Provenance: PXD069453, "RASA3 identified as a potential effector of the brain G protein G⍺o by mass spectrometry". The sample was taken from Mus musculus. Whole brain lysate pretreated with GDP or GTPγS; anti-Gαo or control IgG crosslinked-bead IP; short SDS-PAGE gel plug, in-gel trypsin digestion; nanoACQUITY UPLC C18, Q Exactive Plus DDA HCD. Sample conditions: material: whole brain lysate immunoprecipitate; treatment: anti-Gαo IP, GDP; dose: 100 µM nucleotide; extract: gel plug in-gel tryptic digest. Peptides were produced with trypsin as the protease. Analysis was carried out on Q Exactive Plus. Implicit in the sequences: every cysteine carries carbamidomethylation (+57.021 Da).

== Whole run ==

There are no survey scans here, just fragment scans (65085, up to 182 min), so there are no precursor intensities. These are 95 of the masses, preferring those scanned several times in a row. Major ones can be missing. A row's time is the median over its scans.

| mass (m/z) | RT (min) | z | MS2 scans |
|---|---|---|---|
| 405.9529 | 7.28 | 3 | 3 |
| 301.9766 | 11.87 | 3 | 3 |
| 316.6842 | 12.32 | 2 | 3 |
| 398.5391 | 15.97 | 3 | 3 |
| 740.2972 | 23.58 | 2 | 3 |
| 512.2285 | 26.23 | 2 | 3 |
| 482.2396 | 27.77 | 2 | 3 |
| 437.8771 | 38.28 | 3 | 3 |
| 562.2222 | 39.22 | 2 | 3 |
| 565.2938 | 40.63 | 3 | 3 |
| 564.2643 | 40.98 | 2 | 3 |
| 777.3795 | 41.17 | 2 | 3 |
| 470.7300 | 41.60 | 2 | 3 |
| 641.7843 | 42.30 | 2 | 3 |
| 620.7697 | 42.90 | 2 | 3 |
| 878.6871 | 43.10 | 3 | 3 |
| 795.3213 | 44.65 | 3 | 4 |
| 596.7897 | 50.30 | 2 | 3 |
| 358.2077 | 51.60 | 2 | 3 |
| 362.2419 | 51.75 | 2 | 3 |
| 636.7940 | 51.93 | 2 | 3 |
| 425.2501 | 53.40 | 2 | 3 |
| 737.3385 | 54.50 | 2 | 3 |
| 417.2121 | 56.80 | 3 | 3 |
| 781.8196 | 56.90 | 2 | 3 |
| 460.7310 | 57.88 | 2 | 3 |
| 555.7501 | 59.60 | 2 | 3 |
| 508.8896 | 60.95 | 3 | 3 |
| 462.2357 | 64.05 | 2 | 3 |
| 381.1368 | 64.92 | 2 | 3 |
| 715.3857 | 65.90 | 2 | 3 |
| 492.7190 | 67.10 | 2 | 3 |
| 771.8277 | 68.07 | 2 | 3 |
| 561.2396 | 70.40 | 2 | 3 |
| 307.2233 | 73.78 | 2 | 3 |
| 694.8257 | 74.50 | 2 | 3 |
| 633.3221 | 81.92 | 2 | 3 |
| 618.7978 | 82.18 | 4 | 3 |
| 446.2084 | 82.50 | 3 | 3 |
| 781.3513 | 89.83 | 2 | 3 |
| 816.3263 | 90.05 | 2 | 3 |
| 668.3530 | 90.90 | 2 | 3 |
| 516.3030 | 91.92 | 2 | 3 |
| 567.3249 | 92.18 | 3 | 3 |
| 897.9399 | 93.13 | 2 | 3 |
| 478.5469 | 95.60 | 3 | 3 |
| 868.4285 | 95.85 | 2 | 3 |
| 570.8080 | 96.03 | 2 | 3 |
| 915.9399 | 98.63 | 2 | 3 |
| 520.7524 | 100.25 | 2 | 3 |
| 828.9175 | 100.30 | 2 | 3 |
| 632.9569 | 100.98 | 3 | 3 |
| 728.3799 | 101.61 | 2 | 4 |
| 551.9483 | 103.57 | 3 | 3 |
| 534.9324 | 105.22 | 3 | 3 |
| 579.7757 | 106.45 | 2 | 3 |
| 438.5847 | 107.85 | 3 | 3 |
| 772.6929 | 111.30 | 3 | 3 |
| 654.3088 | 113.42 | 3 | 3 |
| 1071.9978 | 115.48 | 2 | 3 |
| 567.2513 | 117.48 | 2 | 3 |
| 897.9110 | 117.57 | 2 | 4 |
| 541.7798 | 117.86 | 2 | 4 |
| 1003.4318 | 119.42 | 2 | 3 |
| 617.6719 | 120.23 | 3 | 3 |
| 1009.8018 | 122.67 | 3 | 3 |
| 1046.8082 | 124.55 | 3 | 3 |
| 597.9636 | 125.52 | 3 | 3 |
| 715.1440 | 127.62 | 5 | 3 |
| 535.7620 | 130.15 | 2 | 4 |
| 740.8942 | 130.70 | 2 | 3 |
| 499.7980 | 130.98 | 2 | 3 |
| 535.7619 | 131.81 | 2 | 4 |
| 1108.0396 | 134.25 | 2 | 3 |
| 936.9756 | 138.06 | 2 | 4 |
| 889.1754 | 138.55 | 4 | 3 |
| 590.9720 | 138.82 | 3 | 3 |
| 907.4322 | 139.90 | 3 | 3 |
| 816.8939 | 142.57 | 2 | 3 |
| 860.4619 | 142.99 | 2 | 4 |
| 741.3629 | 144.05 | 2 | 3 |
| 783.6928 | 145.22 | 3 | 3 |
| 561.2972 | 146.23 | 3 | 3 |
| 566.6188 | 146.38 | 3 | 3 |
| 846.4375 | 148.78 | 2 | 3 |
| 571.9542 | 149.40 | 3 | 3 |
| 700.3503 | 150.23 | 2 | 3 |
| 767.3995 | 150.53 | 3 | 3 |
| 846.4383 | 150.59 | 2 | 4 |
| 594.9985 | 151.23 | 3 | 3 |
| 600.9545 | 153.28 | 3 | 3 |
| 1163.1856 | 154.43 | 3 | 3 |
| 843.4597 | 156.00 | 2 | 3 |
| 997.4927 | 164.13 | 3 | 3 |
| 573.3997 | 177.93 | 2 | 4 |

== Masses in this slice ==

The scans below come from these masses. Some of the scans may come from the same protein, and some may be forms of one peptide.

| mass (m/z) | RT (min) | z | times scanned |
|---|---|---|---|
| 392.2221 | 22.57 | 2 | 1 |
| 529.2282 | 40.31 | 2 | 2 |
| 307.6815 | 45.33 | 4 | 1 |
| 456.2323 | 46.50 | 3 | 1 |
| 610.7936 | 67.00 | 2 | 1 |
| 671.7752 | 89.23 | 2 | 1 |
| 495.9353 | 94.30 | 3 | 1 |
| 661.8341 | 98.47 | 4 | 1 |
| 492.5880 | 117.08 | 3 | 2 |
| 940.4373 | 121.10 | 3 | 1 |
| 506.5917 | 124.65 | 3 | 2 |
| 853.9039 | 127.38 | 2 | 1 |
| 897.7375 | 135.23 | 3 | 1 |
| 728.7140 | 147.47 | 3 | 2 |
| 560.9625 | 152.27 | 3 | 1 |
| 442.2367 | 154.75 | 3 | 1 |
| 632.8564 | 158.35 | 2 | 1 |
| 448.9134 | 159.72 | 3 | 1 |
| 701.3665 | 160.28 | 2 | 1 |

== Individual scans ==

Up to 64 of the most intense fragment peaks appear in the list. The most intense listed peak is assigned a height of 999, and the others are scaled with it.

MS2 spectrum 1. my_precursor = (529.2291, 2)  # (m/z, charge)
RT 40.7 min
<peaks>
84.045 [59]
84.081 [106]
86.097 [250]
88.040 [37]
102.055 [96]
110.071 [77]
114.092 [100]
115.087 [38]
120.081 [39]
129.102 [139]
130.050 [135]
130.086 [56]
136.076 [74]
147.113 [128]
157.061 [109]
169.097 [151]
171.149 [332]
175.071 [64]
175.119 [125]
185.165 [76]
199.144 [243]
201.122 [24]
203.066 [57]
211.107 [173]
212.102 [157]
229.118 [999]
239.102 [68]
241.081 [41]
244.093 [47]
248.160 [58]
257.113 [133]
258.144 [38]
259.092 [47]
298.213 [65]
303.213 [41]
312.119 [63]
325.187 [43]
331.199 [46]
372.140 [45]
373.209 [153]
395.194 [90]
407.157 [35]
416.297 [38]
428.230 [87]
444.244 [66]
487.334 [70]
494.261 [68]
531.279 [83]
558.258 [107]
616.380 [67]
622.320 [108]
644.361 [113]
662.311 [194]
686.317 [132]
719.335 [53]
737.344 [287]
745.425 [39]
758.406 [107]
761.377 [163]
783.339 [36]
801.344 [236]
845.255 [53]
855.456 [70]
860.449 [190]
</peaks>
Identified fragments: 147.113 y1 +K | 248.160 y2 +T | 395.194 y3 +M(ox) | 558.258 y4 +Y | 686.317 y6 +GA | 801.344 y7 +D | 257.113 b2 +(ac)-DV | 372.140 b3 +D | 129.102 y1-H2O | 130.086 y1-NH3 | 331.199 y3-CH4SO | 494.261 y4-CH4SO | 622.320 y6-CH4SO | 737.344 y7-CH4SO | 783.339 y7-H2O | 239.102 b2-H2O | 130.050 a1 | 229.118 a2 | 244.093 DGA internal | 407.157 DGAY internal | 84.081 Imm-K-NH3 | 88.040 Imm-D | 136.076 Imm-Y
Leading candidate: (ac)-DVDGAYM(ox)TK
Reliability: 0.75
Next best: none found

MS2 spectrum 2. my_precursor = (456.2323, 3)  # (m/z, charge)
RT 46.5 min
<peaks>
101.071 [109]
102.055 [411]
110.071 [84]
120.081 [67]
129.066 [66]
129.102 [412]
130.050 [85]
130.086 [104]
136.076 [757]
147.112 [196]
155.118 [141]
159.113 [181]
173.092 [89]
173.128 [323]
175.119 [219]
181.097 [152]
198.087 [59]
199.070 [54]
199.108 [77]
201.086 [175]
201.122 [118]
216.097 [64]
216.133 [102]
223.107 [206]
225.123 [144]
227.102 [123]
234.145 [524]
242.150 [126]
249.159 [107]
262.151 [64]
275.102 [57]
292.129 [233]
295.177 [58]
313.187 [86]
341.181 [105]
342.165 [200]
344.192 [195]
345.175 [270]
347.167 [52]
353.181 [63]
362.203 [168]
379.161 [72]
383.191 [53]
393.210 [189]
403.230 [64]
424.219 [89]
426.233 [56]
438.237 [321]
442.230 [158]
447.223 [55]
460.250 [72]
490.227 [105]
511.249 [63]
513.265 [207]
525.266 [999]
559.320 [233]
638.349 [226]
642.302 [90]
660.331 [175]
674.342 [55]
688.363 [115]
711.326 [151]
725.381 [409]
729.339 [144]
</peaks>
Identified fragments: 147.112 y1 +K | 234.145 y2 +S | 362.203 y3 +Q | 525.266 y4 +Y | 638.349 y5 +L | 725.381 y6 +S | 242.150 b2 +(+26)-SK | 313.187 b3 +A | 442.230 b4 +E | 513.265 b5 +A | 642.302 b6 +E | 729.339 b7 +S | 129.102 y1-H2O | 130.086 y1-NH3 | 216.133 y2-H2O | 344.192 y3-H2O | 345.175 y3-NH3 | 173.092 y3-NH3++ | 225.123 b2-NH3 | 295.177 b3-H2O | 424.219 b4-H2O | 711.326 b7-H2O | 173.128 SL-CO internal | 198.087 QS-H2O internal | 201.086 AE internal | 201.122 SL internal | 216.097 QS internal | 292.129 YQ internal | 379.161 YQS internal | 101.071 Imm-Q | 102.055 Imm-E | 136.076 Imm-Y
Leading candidate: (+26)-SKAEAESLYQSK
Reliability: 0.85
Next best: none found

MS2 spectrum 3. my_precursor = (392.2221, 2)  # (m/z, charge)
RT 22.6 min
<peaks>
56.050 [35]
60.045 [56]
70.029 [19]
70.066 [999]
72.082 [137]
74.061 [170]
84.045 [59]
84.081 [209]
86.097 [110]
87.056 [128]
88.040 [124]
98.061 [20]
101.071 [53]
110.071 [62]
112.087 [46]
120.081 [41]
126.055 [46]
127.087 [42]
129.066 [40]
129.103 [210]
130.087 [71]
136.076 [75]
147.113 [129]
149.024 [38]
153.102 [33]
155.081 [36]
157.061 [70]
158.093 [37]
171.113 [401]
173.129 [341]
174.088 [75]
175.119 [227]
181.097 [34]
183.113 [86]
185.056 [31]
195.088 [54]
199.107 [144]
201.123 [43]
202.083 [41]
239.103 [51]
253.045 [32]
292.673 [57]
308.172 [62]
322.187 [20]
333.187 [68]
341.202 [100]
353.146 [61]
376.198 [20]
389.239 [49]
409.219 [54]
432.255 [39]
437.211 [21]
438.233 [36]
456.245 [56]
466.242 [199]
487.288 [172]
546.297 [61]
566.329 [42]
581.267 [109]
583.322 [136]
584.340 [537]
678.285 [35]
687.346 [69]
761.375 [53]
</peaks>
Identified fragments: 147.113 y1 +K | 389.239 y3 +LE | 583.322 y5 +GH | 201.123 b2 +TV | 129.103 y1-H2O | 130.087 y1-NH3 | 333.187 y6-NH3++ | 183.113 b2-H2O | 74.061 a1 | 173.129 a2 | 308.172 GHL internal | 437.211 GHLE internal | 72.082 Imm-V | 84.045 Imm-E-H2O | 84.081 Imm-K-NH3 | 86.097 Imm-L/I | 110.071 Imm-H
Leading candidate: TVGHLEK
Reliability: 0.40
Next best: TPPPGSVK picked at isotope +1 0.10
Another sequence also explains some of the peaks.

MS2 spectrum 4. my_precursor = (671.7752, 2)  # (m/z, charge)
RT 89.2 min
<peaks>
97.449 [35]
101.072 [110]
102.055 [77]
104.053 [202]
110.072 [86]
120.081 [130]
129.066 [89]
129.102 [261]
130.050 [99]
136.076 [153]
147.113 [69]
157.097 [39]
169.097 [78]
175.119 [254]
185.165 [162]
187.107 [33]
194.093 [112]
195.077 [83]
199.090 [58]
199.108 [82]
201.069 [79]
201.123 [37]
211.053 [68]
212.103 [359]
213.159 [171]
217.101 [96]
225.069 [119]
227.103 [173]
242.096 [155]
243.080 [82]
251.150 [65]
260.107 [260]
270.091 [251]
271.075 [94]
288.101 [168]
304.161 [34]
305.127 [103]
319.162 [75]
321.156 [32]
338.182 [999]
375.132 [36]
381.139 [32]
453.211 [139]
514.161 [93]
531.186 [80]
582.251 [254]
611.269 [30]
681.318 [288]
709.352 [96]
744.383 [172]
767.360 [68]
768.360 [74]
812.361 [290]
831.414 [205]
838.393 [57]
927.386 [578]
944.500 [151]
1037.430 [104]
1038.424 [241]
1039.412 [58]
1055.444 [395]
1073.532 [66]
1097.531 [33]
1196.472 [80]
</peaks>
Identified fragments: 175.119 y1 +R | 338.182 y2 +Y | 453.211 y3 +D | 582.251 y4 +E | 681.318 y5 +V | 812.361 y6 +M | 927.386 y7 +D | 1055.444 y8 +Q | 288.101 b2 +(ac)-NM | 531.186 b4 +QD | 321.156 y2-NH3 | 1037.430 y8-H2O | 1038.424 y8-NH3 | 270.091 b2-H2O | 271.075 b2-NH3 | 514.161 b4-NH3 | 129.066 a1 | 260.107 a2 | 375.132 MQD internal | 101.072 Imm-Q | 102.055 Imm-E | 104.053 Imm-M | 136.076 Imm-Y
Leading candidate: (ac)-NMQDMVEDYR
Reliability: 0.35
Next best: none found

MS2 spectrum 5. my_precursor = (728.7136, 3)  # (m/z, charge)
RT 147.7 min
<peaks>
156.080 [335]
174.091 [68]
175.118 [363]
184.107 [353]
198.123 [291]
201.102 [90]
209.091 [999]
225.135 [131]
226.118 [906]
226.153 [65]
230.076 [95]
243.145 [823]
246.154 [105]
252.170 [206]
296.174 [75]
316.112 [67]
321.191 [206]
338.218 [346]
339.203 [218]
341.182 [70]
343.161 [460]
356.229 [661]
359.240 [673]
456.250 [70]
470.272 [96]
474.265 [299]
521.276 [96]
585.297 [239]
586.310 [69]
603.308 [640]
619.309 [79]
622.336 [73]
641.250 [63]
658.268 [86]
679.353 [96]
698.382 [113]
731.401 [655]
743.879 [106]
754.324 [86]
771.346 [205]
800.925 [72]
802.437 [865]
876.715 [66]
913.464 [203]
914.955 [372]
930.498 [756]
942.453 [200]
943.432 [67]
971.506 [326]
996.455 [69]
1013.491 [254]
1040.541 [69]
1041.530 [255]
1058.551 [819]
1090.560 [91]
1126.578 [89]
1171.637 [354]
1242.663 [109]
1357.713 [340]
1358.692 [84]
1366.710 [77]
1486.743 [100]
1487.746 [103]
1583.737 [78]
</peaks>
Identified fragments: 175.118 y1 +R | 246.154 y2 +A | 359.240 y3 +L | 474.265 y4 +D | 603.308 y5 +E | 731.401 y6 +K | 802.437 y7 +A | 930.498 y8 +Q | 1058.551 y9 +Q | 1171.637 y10 +L | 1242.663 y11 +A | 1357.713 y12 +D | 679.353 y12++ | 1486.743 y13 +E | 743.879 y13++ | 914.955 y16++ +NDL | 971.506 y17++ +L | 243.145 b2 +NK | 356.229 b3 +L | 470.272 b4 +N | 585.297 b5 +D | 698.382 b6 +L | 942.453 b8 +ED | 1013.491 b9 +A | 1126.578 b10 +L | 456.250 y4-H2O | 1040.541 y9-H2O | 1041.530 y9-NH3 | 521.276 y9-NH3++ | 225.135 b2-H2O | 226.118 b2-NH3 | 338.218 b3-H2O | 339.203 b3-NH3 | 341.182 b6-NH3++ | 996.455 b9-NH3 | 619.309 b11-NH3++ | 230.076 ND internal | 316.112 EDA internal | 343.161 LND internal | 1487.746 y13 iso1
Leading candidate: NKLNDLEDALQQAKEDLAR
Reliability: 0.99
Next best: none found

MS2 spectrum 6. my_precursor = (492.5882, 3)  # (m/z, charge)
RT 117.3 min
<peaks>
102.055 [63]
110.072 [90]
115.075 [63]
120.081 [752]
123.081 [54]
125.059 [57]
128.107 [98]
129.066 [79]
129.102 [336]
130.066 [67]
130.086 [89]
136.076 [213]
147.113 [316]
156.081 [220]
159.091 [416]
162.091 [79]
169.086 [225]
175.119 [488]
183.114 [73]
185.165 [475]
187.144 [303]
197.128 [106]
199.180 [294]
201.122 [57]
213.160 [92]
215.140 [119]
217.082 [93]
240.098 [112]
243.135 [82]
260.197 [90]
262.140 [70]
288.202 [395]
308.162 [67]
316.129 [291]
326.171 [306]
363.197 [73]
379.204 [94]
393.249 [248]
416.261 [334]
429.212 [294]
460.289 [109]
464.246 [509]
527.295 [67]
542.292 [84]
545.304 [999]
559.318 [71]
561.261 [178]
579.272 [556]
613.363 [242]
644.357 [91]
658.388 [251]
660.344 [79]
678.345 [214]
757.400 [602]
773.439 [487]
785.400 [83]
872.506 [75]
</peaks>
Identified fragments: 175.119 y1 +R | 363.197 y3 +ST | 464.246 y4 +T | 579.272 y5 +D | 678.345 y6 +V | 316.129 b2 +WE | 429.212 b3 +L | 542.292 b4 +L | 561.261 y5-H2O | 102.055 Imm-E | 159.091 Imm-W
Leading candidate: WELLQQVDTSTR
Reliability: 0.99
Next best: none found

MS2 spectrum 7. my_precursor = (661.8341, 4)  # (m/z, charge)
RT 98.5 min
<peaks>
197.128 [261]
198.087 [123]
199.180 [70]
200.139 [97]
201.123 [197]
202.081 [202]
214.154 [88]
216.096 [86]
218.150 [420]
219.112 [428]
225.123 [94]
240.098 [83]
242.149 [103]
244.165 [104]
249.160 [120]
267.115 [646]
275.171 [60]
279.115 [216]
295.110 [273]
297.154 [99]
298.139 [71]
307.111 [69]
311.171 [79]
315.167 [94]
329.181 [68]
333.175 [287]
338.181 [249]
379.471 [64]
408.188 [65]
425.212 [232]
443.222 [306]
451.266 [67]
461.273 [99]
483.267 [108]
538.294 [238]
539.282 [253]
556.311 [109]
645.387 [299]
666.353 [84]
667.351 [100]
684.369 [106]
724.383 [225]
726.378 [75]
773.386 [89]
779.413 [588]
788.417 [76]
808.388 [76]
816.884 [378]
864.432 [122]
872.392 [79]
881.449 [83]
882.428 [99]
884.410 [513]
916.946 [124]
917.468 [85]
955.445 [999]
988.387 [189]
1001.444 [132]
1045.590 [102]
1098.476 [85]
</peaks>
Identified fragments: 218.150 y2 +AK | 333.175 y3 +D | 461.273 y4 +K | 645.387 y6 +AL | 297.154 y8+++ +EN(deam) | 773.386 y14++ | 816.884 y15++ +S | 916.946 y17++ +SI | 242.149 b2 +QI | 329.181 b3 +S | 443.222 b4 +N | 556.311 b5 +L | 684.369 b6 +Q | 200.139 y2-H2O | 201.123 y2-NH3 | 315.167 y3-H2O | 808.388 y15-NH3++ | 864.432 y16-H2O++ | 225.123 b2-NH3 | 311.171 b3-H2O | 425.212 b4-H2O | 538.294 b5-H2O | 539.282 b5-NH3 | 666.353 b6-H2O | 667.351 b6-NH3 | 881.449 b8-H2O | 882.428 b8-NH3 | 214.154 a2
Leading candidate: QISNLQQSISDAEQRGEN(deam)ALKDAK
Reliability: 0.65
Next best: QISNLQQSISDAEQ(deam)RGENALKDAK 0.30
The doubt is over which residue is modified.

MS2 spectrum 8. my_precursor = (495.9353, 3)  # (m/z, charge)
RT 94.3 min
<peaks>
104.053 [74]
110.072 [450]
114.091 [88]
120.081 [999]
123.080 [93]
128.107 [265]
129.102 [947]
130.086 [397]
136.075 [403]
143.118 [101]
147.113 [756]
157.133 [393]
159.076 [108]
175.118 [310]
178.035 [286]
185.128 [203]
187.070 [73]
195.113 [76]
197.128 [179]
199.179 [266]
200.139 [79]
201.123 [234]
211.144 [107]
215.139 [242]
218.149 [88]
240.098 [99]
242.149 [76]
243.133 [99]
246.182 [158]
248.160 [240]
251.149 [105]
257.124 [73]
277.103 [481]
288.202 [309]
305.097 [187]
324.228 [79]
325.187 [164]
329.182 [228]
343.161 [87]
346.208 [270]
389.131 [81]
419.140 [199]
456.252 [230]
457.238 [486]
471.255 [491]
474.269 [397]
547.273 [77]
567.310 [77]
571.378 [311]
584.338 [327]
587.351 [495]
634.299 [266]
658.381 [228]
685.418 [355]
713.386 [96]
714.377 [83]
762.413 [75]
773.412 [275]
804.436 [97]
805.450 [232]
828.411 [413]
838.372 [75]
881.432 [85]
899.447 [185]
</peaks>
Identified fragments: 147.113 y1 +K | 218.149 y2 +A | 346.208 y3 +Q | 474.269 y4 +Q | 587.351 y5 +L | 658.381 y6 +A | 773.412 y7 +D | 471.255 b4 | 584.338 b5 +L | 713.386 b6 +E | 828.411 b7 +D | 899.447 b8 +A | 129.102 y1-H2O | 130.086 y1-NH3 | 200.139 y2-H2O | 201.123 y2-NH3 | 329.182 y3-NH3 | 456.252 y4-H2O | 457.238 y4-NH3 | 567.310 b5-NH3 | 881.432 b8-H2O | 343.161 LND internal
Leading candidate: KLNDLEDALQQAK
Reliability: 0.99
Next best: none found

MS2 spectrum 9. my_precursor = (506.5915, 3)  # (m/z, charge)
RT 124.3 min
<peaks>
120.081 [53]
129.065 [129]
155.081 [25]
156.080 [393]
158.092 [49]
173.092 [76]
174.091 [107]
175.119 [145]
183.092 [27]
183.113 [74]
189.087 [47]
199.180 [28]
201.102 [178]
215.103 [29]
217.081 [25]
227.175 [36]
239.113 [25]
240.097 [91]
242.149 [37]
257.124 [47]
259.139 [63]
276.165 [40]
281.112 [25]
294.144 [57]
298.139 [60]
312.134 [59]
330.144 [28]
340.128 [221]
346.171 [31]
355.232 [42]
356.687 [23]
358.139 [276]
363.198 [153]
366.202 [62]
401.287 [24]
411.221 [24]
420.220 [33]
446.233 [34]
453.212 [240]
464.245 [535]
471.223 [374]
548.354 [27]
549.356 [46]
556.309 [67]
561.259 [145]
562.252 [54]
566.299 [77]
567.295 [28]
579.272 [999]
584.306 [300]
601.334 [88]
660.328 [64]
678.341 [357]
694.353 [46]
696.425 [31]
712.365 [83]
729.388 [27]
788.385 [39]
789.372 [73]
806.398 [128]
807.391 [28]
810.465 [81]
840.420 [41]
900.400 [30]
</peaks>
Against scan 6, the neutral mass is about 42.01 Da heavier. The peaks in common include scan 6's y1, y3, y4, y5 and y6. Moved by the same mass: scan 6's b2 to 358.139, b3 to 471.223, b4 to 584.306.
Identified fragments: 175.119 y1 +R | 276.165 y2 +T | 363.198 y3 +S | 464.245 y4 +T | 579.272 y5 +D | 678.341 y6 +V | 806.398 y7 +Q | 358.139 b2 +(ac)-WE | 471.223 b3 +L | 584.306 b4 +L | 712.365 b5 +Q | 840.420 b6 +Q | 158.092 y1-NH3 | 259.139 y2-NH3 | 346.171 y3-NH3 | 446.233 y4-H2O | 561.259 y5-H2O | 660.328 y6-H2O | 788.385 y7-H2O | 789.372 y7-NH3 | 340.128 b2-H2O | 453.212 b3-H2O | 566.299 b4-H2O | 694.353 b5-H2O | 201.102 a1 | 330.144 a2 | 556.309 a4 | 189.087 TS internal | 199.180 LL-CO internal | 215.103 VD internal | 217.081 DT internal | 227.175 LL internal | 242.149 LQ internal | 257.124 QQ internal | 355.232 LLQ internal
Leading candidate: (ac)-WELLQQVDTSTR
Reliability: 0.90
Next best: none found

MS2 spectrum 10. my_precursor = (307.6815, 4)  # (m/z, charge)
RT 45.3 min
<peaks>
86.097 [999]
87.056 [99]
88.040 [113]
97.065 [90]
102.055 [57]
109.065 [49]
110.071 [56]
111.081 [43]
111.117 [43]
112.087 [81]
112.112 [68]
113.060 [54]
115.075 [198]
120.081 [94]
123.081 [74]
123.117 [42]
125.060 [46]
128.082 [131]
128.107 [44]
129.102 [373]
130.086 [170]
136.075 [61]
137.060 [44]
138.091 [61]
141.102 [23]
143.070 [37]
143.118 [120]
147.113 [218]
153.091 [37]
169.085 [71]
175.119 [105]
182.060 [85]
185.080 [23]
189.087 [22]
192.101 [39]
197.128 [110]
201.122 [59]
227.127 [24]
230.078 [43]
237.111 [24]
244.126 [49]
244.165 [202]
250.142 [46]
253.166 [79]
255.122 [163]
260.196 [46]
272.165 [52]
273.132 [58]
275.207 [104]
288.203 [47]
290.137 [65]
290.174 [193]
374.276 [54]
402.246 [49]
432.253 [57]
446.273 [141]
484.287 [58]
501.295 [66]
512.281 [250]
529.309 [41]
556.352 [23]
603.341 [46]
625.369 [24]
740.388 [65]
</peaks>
Identified fragments: 147.113 y1 +K | 275.207 y2 +K | 374.276 y3 +V | 603.341 y5 +DN | 512.281 b4 | 625.369 b5 +I | 740.388 b6 +D | 129.102 y1-H2O | 130.086 y1-NH3 | 112.112 a1 | 484.287 a4 | 86.097 Imm-L/I | 87.056 Imm-N | 88.040 Imm-D | 102.055 Imm-E | 112.087 Imm-R-NH3
Leading candidate: (+26)-LRSEIDNVKK
Reliability: 0.75
Next best: none found

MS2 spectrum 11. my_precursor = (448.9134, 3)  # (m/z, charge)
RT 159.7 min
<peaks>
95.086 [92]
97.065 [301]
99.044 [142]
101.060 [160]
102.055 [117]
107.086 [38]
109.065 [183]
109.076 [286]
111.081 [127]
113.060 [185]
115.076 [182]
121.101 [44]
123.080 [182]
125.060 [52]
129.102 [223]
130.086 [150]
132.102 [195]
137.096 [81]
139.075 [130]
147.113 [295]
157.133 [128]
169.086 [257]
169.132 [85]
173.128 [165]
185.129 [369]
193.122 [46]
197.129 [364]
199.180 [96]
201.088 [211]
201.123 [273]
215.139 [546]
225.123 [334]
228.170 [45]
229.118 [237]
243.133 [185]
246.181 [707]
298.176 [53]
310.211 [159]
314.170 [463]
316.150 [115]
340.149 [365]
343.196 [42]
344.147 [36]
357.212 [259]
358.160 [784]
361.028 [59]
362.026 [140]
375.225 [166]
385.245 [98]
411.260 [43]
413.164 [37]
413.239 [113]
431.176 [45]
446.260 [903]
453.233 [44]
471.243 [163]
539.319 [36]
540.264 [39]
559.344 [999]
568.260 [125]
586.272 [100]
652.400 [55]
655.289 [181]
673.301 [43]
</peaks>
Identified fragments: 147.113 y1 +K | 246.181 y2 +V | 375.225 y3 +E | 446.260 y4 +A | 559.344 y5 +I | 243.133 b2 +(ac)-SL | 358.160 b3 +D | 471.243 b4 +L | 586.272 b5 +D | 673.301 b6 +S | 129.102 y1-H2O | 130.086 y1-NH3 | 228.170 y2-H2O | 357.212 y3-H2O | 225.123 b2-H2O | 340.149 b3-H2O | 453.233 b4-H2O | 568.260 b5-H2O | 655.289 b6-H2O | 102.055 a1 | 215.139 a2 | 157.133 IA-CO internal | 173.128 SI-CO internal | 185.129 IA internal | 201.088 AE internal | 201.123 SI internal | 229.118 LD internal | 314.170 IAE internal | 316.150 LDS internal | 344.147 DLD internal | 385.245 SIIA internal | 413.239 IAEV internal | 431.176 DLDS internal
Leading candidate: (ac)-SLDLDSIIAEVK
Reliability: 0.85
Next best: none found

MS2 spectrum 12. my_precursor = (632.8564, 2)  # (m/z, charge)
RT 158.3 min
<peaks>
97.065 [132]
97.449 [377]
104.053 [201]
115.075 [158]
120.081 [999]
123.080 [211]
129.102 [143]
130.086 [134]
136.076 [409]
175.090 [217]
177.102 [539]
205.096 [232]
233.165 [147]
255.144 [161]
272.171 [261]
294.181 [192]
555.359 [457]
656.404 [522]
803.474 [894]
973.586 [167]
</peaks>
Identified fragments: 272.171 y2 +PR | 555.359 y5 +GLI | 656.404 y6 +T | 803.474 y7 +F | 973.586 y9 +GL | 205.096 b2 +GF | 255.144 y2-NH3 | 177.102 a2 | 120.081 Imm-F
Leading candidate: GFSGLFTGLIPR
Reliability: 0.99
Next best: none found

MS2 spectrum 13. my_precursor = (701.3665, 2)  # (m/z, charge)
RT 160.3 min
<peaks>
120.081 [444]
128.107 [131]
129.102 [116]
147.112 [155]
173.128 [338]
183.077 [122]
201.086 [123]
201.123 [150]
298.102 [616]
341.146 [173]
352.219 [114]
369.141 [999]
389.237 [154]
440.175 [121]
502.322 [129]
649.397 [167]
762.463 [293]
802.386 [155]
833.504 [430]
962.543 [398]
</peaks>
Identified fragments: 147.112 y1 +K | 389.237 y3 +LE | 502.322 y4 +L | 649.397 y5 +F | 762.463 y6 +L | 833.504 y7 +A | 962.543 y8 +E | 183.077 b2 +(pyro)-QA | 298.102 b3 +D | 369.141 b4 +A | 440.175 b5 +A | 129.102 y1-H2O | 341.146 a4 | 201.086 AE internal | 120.081 Imm-F
Leading candidate: (pyro)-QADAAEALFLLEK
Reliability: 0.99
Next best: none found

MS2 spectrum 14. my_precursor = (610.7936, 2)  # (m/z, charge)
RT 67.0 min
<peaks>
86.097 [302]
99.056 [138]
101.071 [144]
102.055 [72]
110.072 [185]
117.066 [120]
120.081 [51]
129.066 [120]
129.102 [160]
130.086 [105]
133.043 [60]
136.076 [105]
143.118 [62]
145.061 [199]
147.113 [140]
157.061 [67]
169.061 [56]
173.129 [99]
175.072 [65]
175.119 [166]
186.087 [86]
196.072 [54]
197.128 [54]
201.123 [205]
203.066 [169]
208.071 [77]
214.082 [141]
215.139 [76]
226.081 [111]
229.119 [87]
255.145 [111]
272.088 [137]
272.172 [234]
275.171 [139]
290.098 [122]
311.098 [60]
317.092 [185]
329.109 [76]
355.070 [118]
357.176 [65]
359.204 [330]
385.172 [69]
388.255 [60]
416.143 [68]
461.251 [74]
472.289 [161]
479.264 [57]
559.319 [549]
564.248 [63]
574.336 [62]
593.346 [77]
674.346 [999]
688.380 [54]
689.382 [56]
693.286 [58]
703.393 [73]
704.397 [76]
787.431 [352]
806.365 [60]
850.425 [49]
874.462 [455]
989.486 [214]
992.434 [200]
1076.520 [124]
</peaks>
Identified fragments: 175.119 y1 +R | 272.172 y2 +P | 359.204 y3 +S | 472.289 y4 +L | 559.319 y5 +S | 674.346 y6 +D | 787.431 y7 +L | 874.462 y8 +S | 989.486 y9 +D | 1076.520 y10 +S | 145.061 b2 +GS | 255.145 y2-NH3 | 214.082 b3-H2O | 329.109 b4-H2O | 416.143 b5-H2O | 117.066 a2 | 157.061 SS-H2O internal | 173.129 SL-CO internal | 175.072 SS internal | 201.123 SL internal | 203.066 SD internal | 272.088 SSD-H2O internal | 290.098 SSD internal | 86.097 Imm-L/I
Leading candidate: GSSDSLDSLSPR
Reliability: 0.99
Next best: none found
Likely interfering peptide: VEGELEEMER/2 at m/z 610.78, with 229.119 b2 | 564.248 y4 | 693.286 y5 | 806.365 y6 | 992.434 y8

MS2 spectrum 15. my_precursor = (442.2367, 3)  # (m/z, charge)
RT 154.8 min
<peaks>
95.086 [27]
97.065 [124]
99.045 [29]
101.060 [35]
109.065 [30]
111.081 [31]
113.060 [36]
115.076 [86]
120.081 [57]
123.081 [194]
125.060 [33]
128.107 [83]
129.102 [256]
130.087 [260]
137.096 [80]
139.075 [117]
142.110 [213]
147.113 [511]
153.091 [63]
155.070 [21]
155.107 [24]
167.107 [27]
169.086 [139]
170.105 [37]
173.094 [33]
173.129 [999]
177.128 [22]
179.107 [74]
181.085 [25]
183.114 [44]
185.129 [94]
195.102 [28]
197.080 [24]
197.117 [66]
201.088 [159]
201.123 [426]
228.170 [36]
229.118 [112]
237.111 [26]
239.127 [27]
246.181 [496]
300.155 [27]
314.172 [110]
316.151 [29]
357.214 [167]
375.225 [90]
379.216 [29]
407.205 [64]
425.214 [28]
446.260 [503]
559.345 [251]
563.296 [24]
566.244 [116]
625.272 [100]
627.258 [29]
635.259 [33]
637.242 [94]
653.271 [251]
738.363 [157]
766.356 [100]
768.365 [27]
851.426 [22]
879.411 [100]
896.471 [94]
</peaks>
Relative to scan 11, this peptide measures about 20.03 Da lighter. The peaks in common include that scan's y1, y2, y3, y4 and y5. Shifted by that mass: scan 11's b5 to 566.244, b6 to 653.271.
Identified fragments: 147.113 y1 +K | 246.181 y2 +V | 375.225 y3 +E | 446.260 y4 +A | 559.345 y5 +I | 896.471 y8 +D(na)SI | 201.123 b2 +SL | 316.151 b3 +D | 566.244 b5 +LD(na) | 653.271 b6 +S | 766.356 b7 +I | 129.102 y1-H2O | 130.087 y1-NH3 | 228.170 y2-H2O | 357.214 y3-H2O | 183.114 b2-H2O | 635.259 b6-H2O | 173.129 a2 | 738.363 a7 | 173.094 AE-CO internal | 185.129 IA internal | 201.088 AE internal | 229.118 LD internal | 300.155 AEV internal | 314.172 IAE internal
Leading candidate: SLDLDSIIAEVK plus a sodium ion in place of a proton (+21.982 Da), site not determined
Reliability: 0.90
Next best: none found

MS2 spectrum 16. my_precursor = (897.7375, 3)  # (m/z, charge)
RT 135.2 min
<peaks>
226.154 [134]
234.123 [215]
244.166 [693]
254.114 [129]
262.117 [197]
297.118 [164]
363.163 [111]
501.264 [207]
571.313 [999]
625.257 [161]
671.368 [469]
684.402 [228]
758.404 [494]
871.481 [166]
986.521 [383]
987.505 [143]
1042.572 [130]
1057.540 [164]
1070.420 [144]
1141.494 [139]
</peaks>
Identified fragments: 244.166 y2 +PK | 501.264 y5 +GAE | 671.368 y7 +GL | 758.404 y8 +S | 871.481 y9 +L | 986.521 y10 +D | 1057.540 y11 +A | 262.117 b2 +NF | 363.163 b3 +T | 226.154 y2-H2O | 1070.420 b9-H2O | 234.123 a2
Leading candidate: NFTFNDDFSPSSTSSADLSGLGAEPK
Reliability: 0.90
Next best: none found

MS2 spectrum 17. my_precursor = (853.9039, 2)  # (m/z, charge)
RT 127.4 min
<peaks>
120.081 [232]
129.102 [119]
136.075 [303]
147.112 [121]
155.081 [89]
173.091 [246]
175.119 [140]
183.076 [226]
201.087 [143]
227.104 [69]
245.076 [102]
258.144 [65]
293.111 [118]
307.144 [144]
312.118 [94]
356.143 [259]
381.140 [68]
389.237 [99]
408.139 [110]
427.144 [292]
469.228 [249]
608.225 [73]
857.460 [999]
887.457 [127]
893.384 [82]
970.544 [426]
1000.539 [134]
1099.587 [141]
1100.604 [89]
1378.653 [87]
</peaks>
Identified fragments: 147.112 y1 +K | 389.237 y3 +LE | 857.460 y7 | 970.544 y8 +L | 1099.587 y9 +E | 201.087 b2 +EA | 608.225 b5 +EDY | 129.102 y1-H2O | 258.144 y2-H2O | 183.076 b2-H2O | 312.118 b3-H2O | 427.144 b4-H2O | 173.091 a2 | 227.104 PE internal | 245.076 ED internal | 293.111 YE internal | 356.143 PEE internal | 408.139 EDY internal | 469.228 ELPE internal | 136.075 Imm-Y
Leading candidate: EAEDYELPEEILEK
Reliability: 0.90
Next best: none found

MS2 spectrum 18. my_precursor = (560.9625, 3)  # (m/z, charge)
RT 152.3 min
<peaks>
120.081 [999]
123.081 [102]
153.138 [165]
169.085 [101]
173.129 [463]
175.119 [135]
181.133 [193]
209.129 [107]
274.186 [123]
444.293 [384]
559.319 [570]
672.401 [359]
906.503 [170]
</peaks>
Identified fragments: 175.119 y1 +R | 274.186 y2 +V | 444.293 y3 +K(ac) | 559.319 y4 +D | 672.401 y5 +I | 906.503 y7 +SF | 173.129 a2 | 120.081 Imm-F
Leading candidate: SLNNQFASFIDK(ac)VR
Reliability: 0.40
Next best: none found

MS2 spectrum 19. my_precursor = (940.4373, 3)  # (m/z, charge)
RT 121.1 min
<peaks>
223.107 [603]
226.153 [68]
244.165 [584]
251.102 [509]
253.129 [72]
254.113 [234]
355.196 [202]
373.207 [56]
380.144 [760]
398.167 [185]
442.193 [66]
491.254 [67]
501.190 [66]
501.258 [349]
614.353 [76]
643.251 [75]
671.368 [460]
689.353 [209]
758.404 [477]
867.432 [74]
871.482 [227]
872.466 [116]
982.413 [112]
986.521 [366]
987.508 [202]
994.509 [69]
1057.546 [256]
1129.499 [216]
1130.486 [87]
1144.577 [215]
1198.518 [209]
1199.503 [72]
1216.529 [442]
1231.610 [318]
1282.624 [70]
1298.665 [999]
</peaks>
Relative to scan 16, this peptide measures about 128.10 Da heavier. The peaks in common include scan 16's y2, y5, y7, y8, y9, y10 and y11. Shifted by that mass: that scan's b3 to 491.254 (b4 here).
Identified fragments: 244.165 y2 +PK | 373.207 y3 +E | 501.258 y5 +GA | 614.353 y6 +L | 671.368 y7 +G | 758.404 y8 +S | 871.482 y9 +L | 986.521 y10 +D | 1057.546 y11 +A | 1144.577 y12 +S | 1231.610 y13 +S | 491.254 b4 | 982.413 b8 | 1129.499 b9 +F | 1216.529 b10 +S | 226.153 y2-H2O | 355.196 y3-H2O | 1198.518 b10-H2O | 1199.503 b10-NH3
Leading candidate: KNFTFNDDFSPSSTSSADLSGLGAEPK
Reliability: 0.99
Next best: none found

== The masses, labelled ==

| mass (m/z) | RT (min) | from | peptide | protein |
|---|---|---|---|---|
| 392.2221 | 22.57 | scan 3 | TVGHLEK (only a guess) | Galc, if the peptide is right |
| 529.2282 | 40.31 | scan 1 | (ac)-DVDGAYM(ox)TK (uncertain) | KRT1 of Homo sapiens (or a close relative), a contaminant, if the peptide is right |
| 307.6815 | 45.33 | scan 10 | (+26)-LRSEIDNVKK (uncertain) | KRT1 of Homo sapiens (or a close relative), a contaminant, if the peptide is right |
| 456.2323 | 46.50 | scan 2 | (+26)-SKAEAESLYQSK | KRT1 of Homo sapiens (or a close relative), a contaminant |
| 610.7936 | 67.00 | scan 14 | GSSDSLDSLSPR | Ppp1r9a |
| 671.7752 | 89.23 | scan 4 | (ac)-NMQDMVEDYR (only a guess) | KRT1 of Homo sapiens (or a close relative), a contaminant, if the peptide is right |
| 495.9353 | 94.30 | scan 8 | KLNDLEDALQQAK | KRT1 of Homo sapiens (or a close relative), a contaminant |
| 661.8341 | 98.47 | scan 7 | QISNLQQSISDAEQRGEN(deam)ALKDAK (site uncertain) | KRT1 of Homo sapiens (or a close relative), a contaminant |
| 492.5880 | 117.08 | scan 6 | WELLQQVDTSTR | KRT1 of Homo sapiens (or a close relative), a contaminant |
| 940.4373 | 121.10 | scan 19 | KNFTFNDDFSPSSTSSADLSGLGAEPK | Ppp1r9a |
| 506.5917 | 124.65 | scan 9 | (ac)-WELLQQVDTSTR | KRT1 of Homo sapiens (or a close relative), a contaminant |
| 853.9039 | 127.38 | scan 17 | EAEDYELPEEILEK | Dlgap3 |
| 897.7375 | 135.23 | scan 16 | NFTFNDDFSPSSTSSADLSGLGAEPK | Ppp1r9a |
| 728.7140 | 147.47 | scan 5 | NKLNDLEDALQQAKEDLAR | KRT1 of Homo sapiens (or a close relative), a contaminant |
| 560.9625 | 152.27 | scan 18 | SLNNQFASFIDK(ac)VR (only a guess) | KRT1 of Homo sapiens (or a close relative), a contaminant, if the peptide is right |
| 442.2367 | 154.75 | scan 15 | SLDLDSIIAEVK with a sodium ion in place of a proton (+21.982 Da) (unlocalised) | KRT1 of Homo sapiens (or a close relative), a contaminant |
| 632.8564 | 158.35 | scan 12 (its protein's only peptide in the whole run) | GFSGLFTGLIPR | Slc25a40 (rests on one peptide) |
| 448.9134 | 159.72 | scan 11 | (ac)-SLDLDSIIAEVK | KRT1 of Homo sapiens (or a close relative), a contaminant |
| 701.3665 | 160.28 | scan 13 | (pyro)-QADAAEALFLLEK | Ptpdc1 |

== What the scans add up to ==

- Scans 2, 5, 6, 7, 8, 9, 11 and 15: 6 peptides of Keratin, type II cytoskeletal 1 (KRT1, P04264, Homo sapiens), a common contaminant. These scans cover residues 212-223, 344-355, 365-376 and 418-460 of its 644 residues. 1 of the peptides could also come from a close relative. Scans 1, 4, 10 and 18 may belong here too.
- Scans 14, 16 and 19: 3 peptides of Neurabin-1 (Ppp1r9a, H3BJD6). These scans cover residues 183-194 and 1125-1151 of its 1292 residues.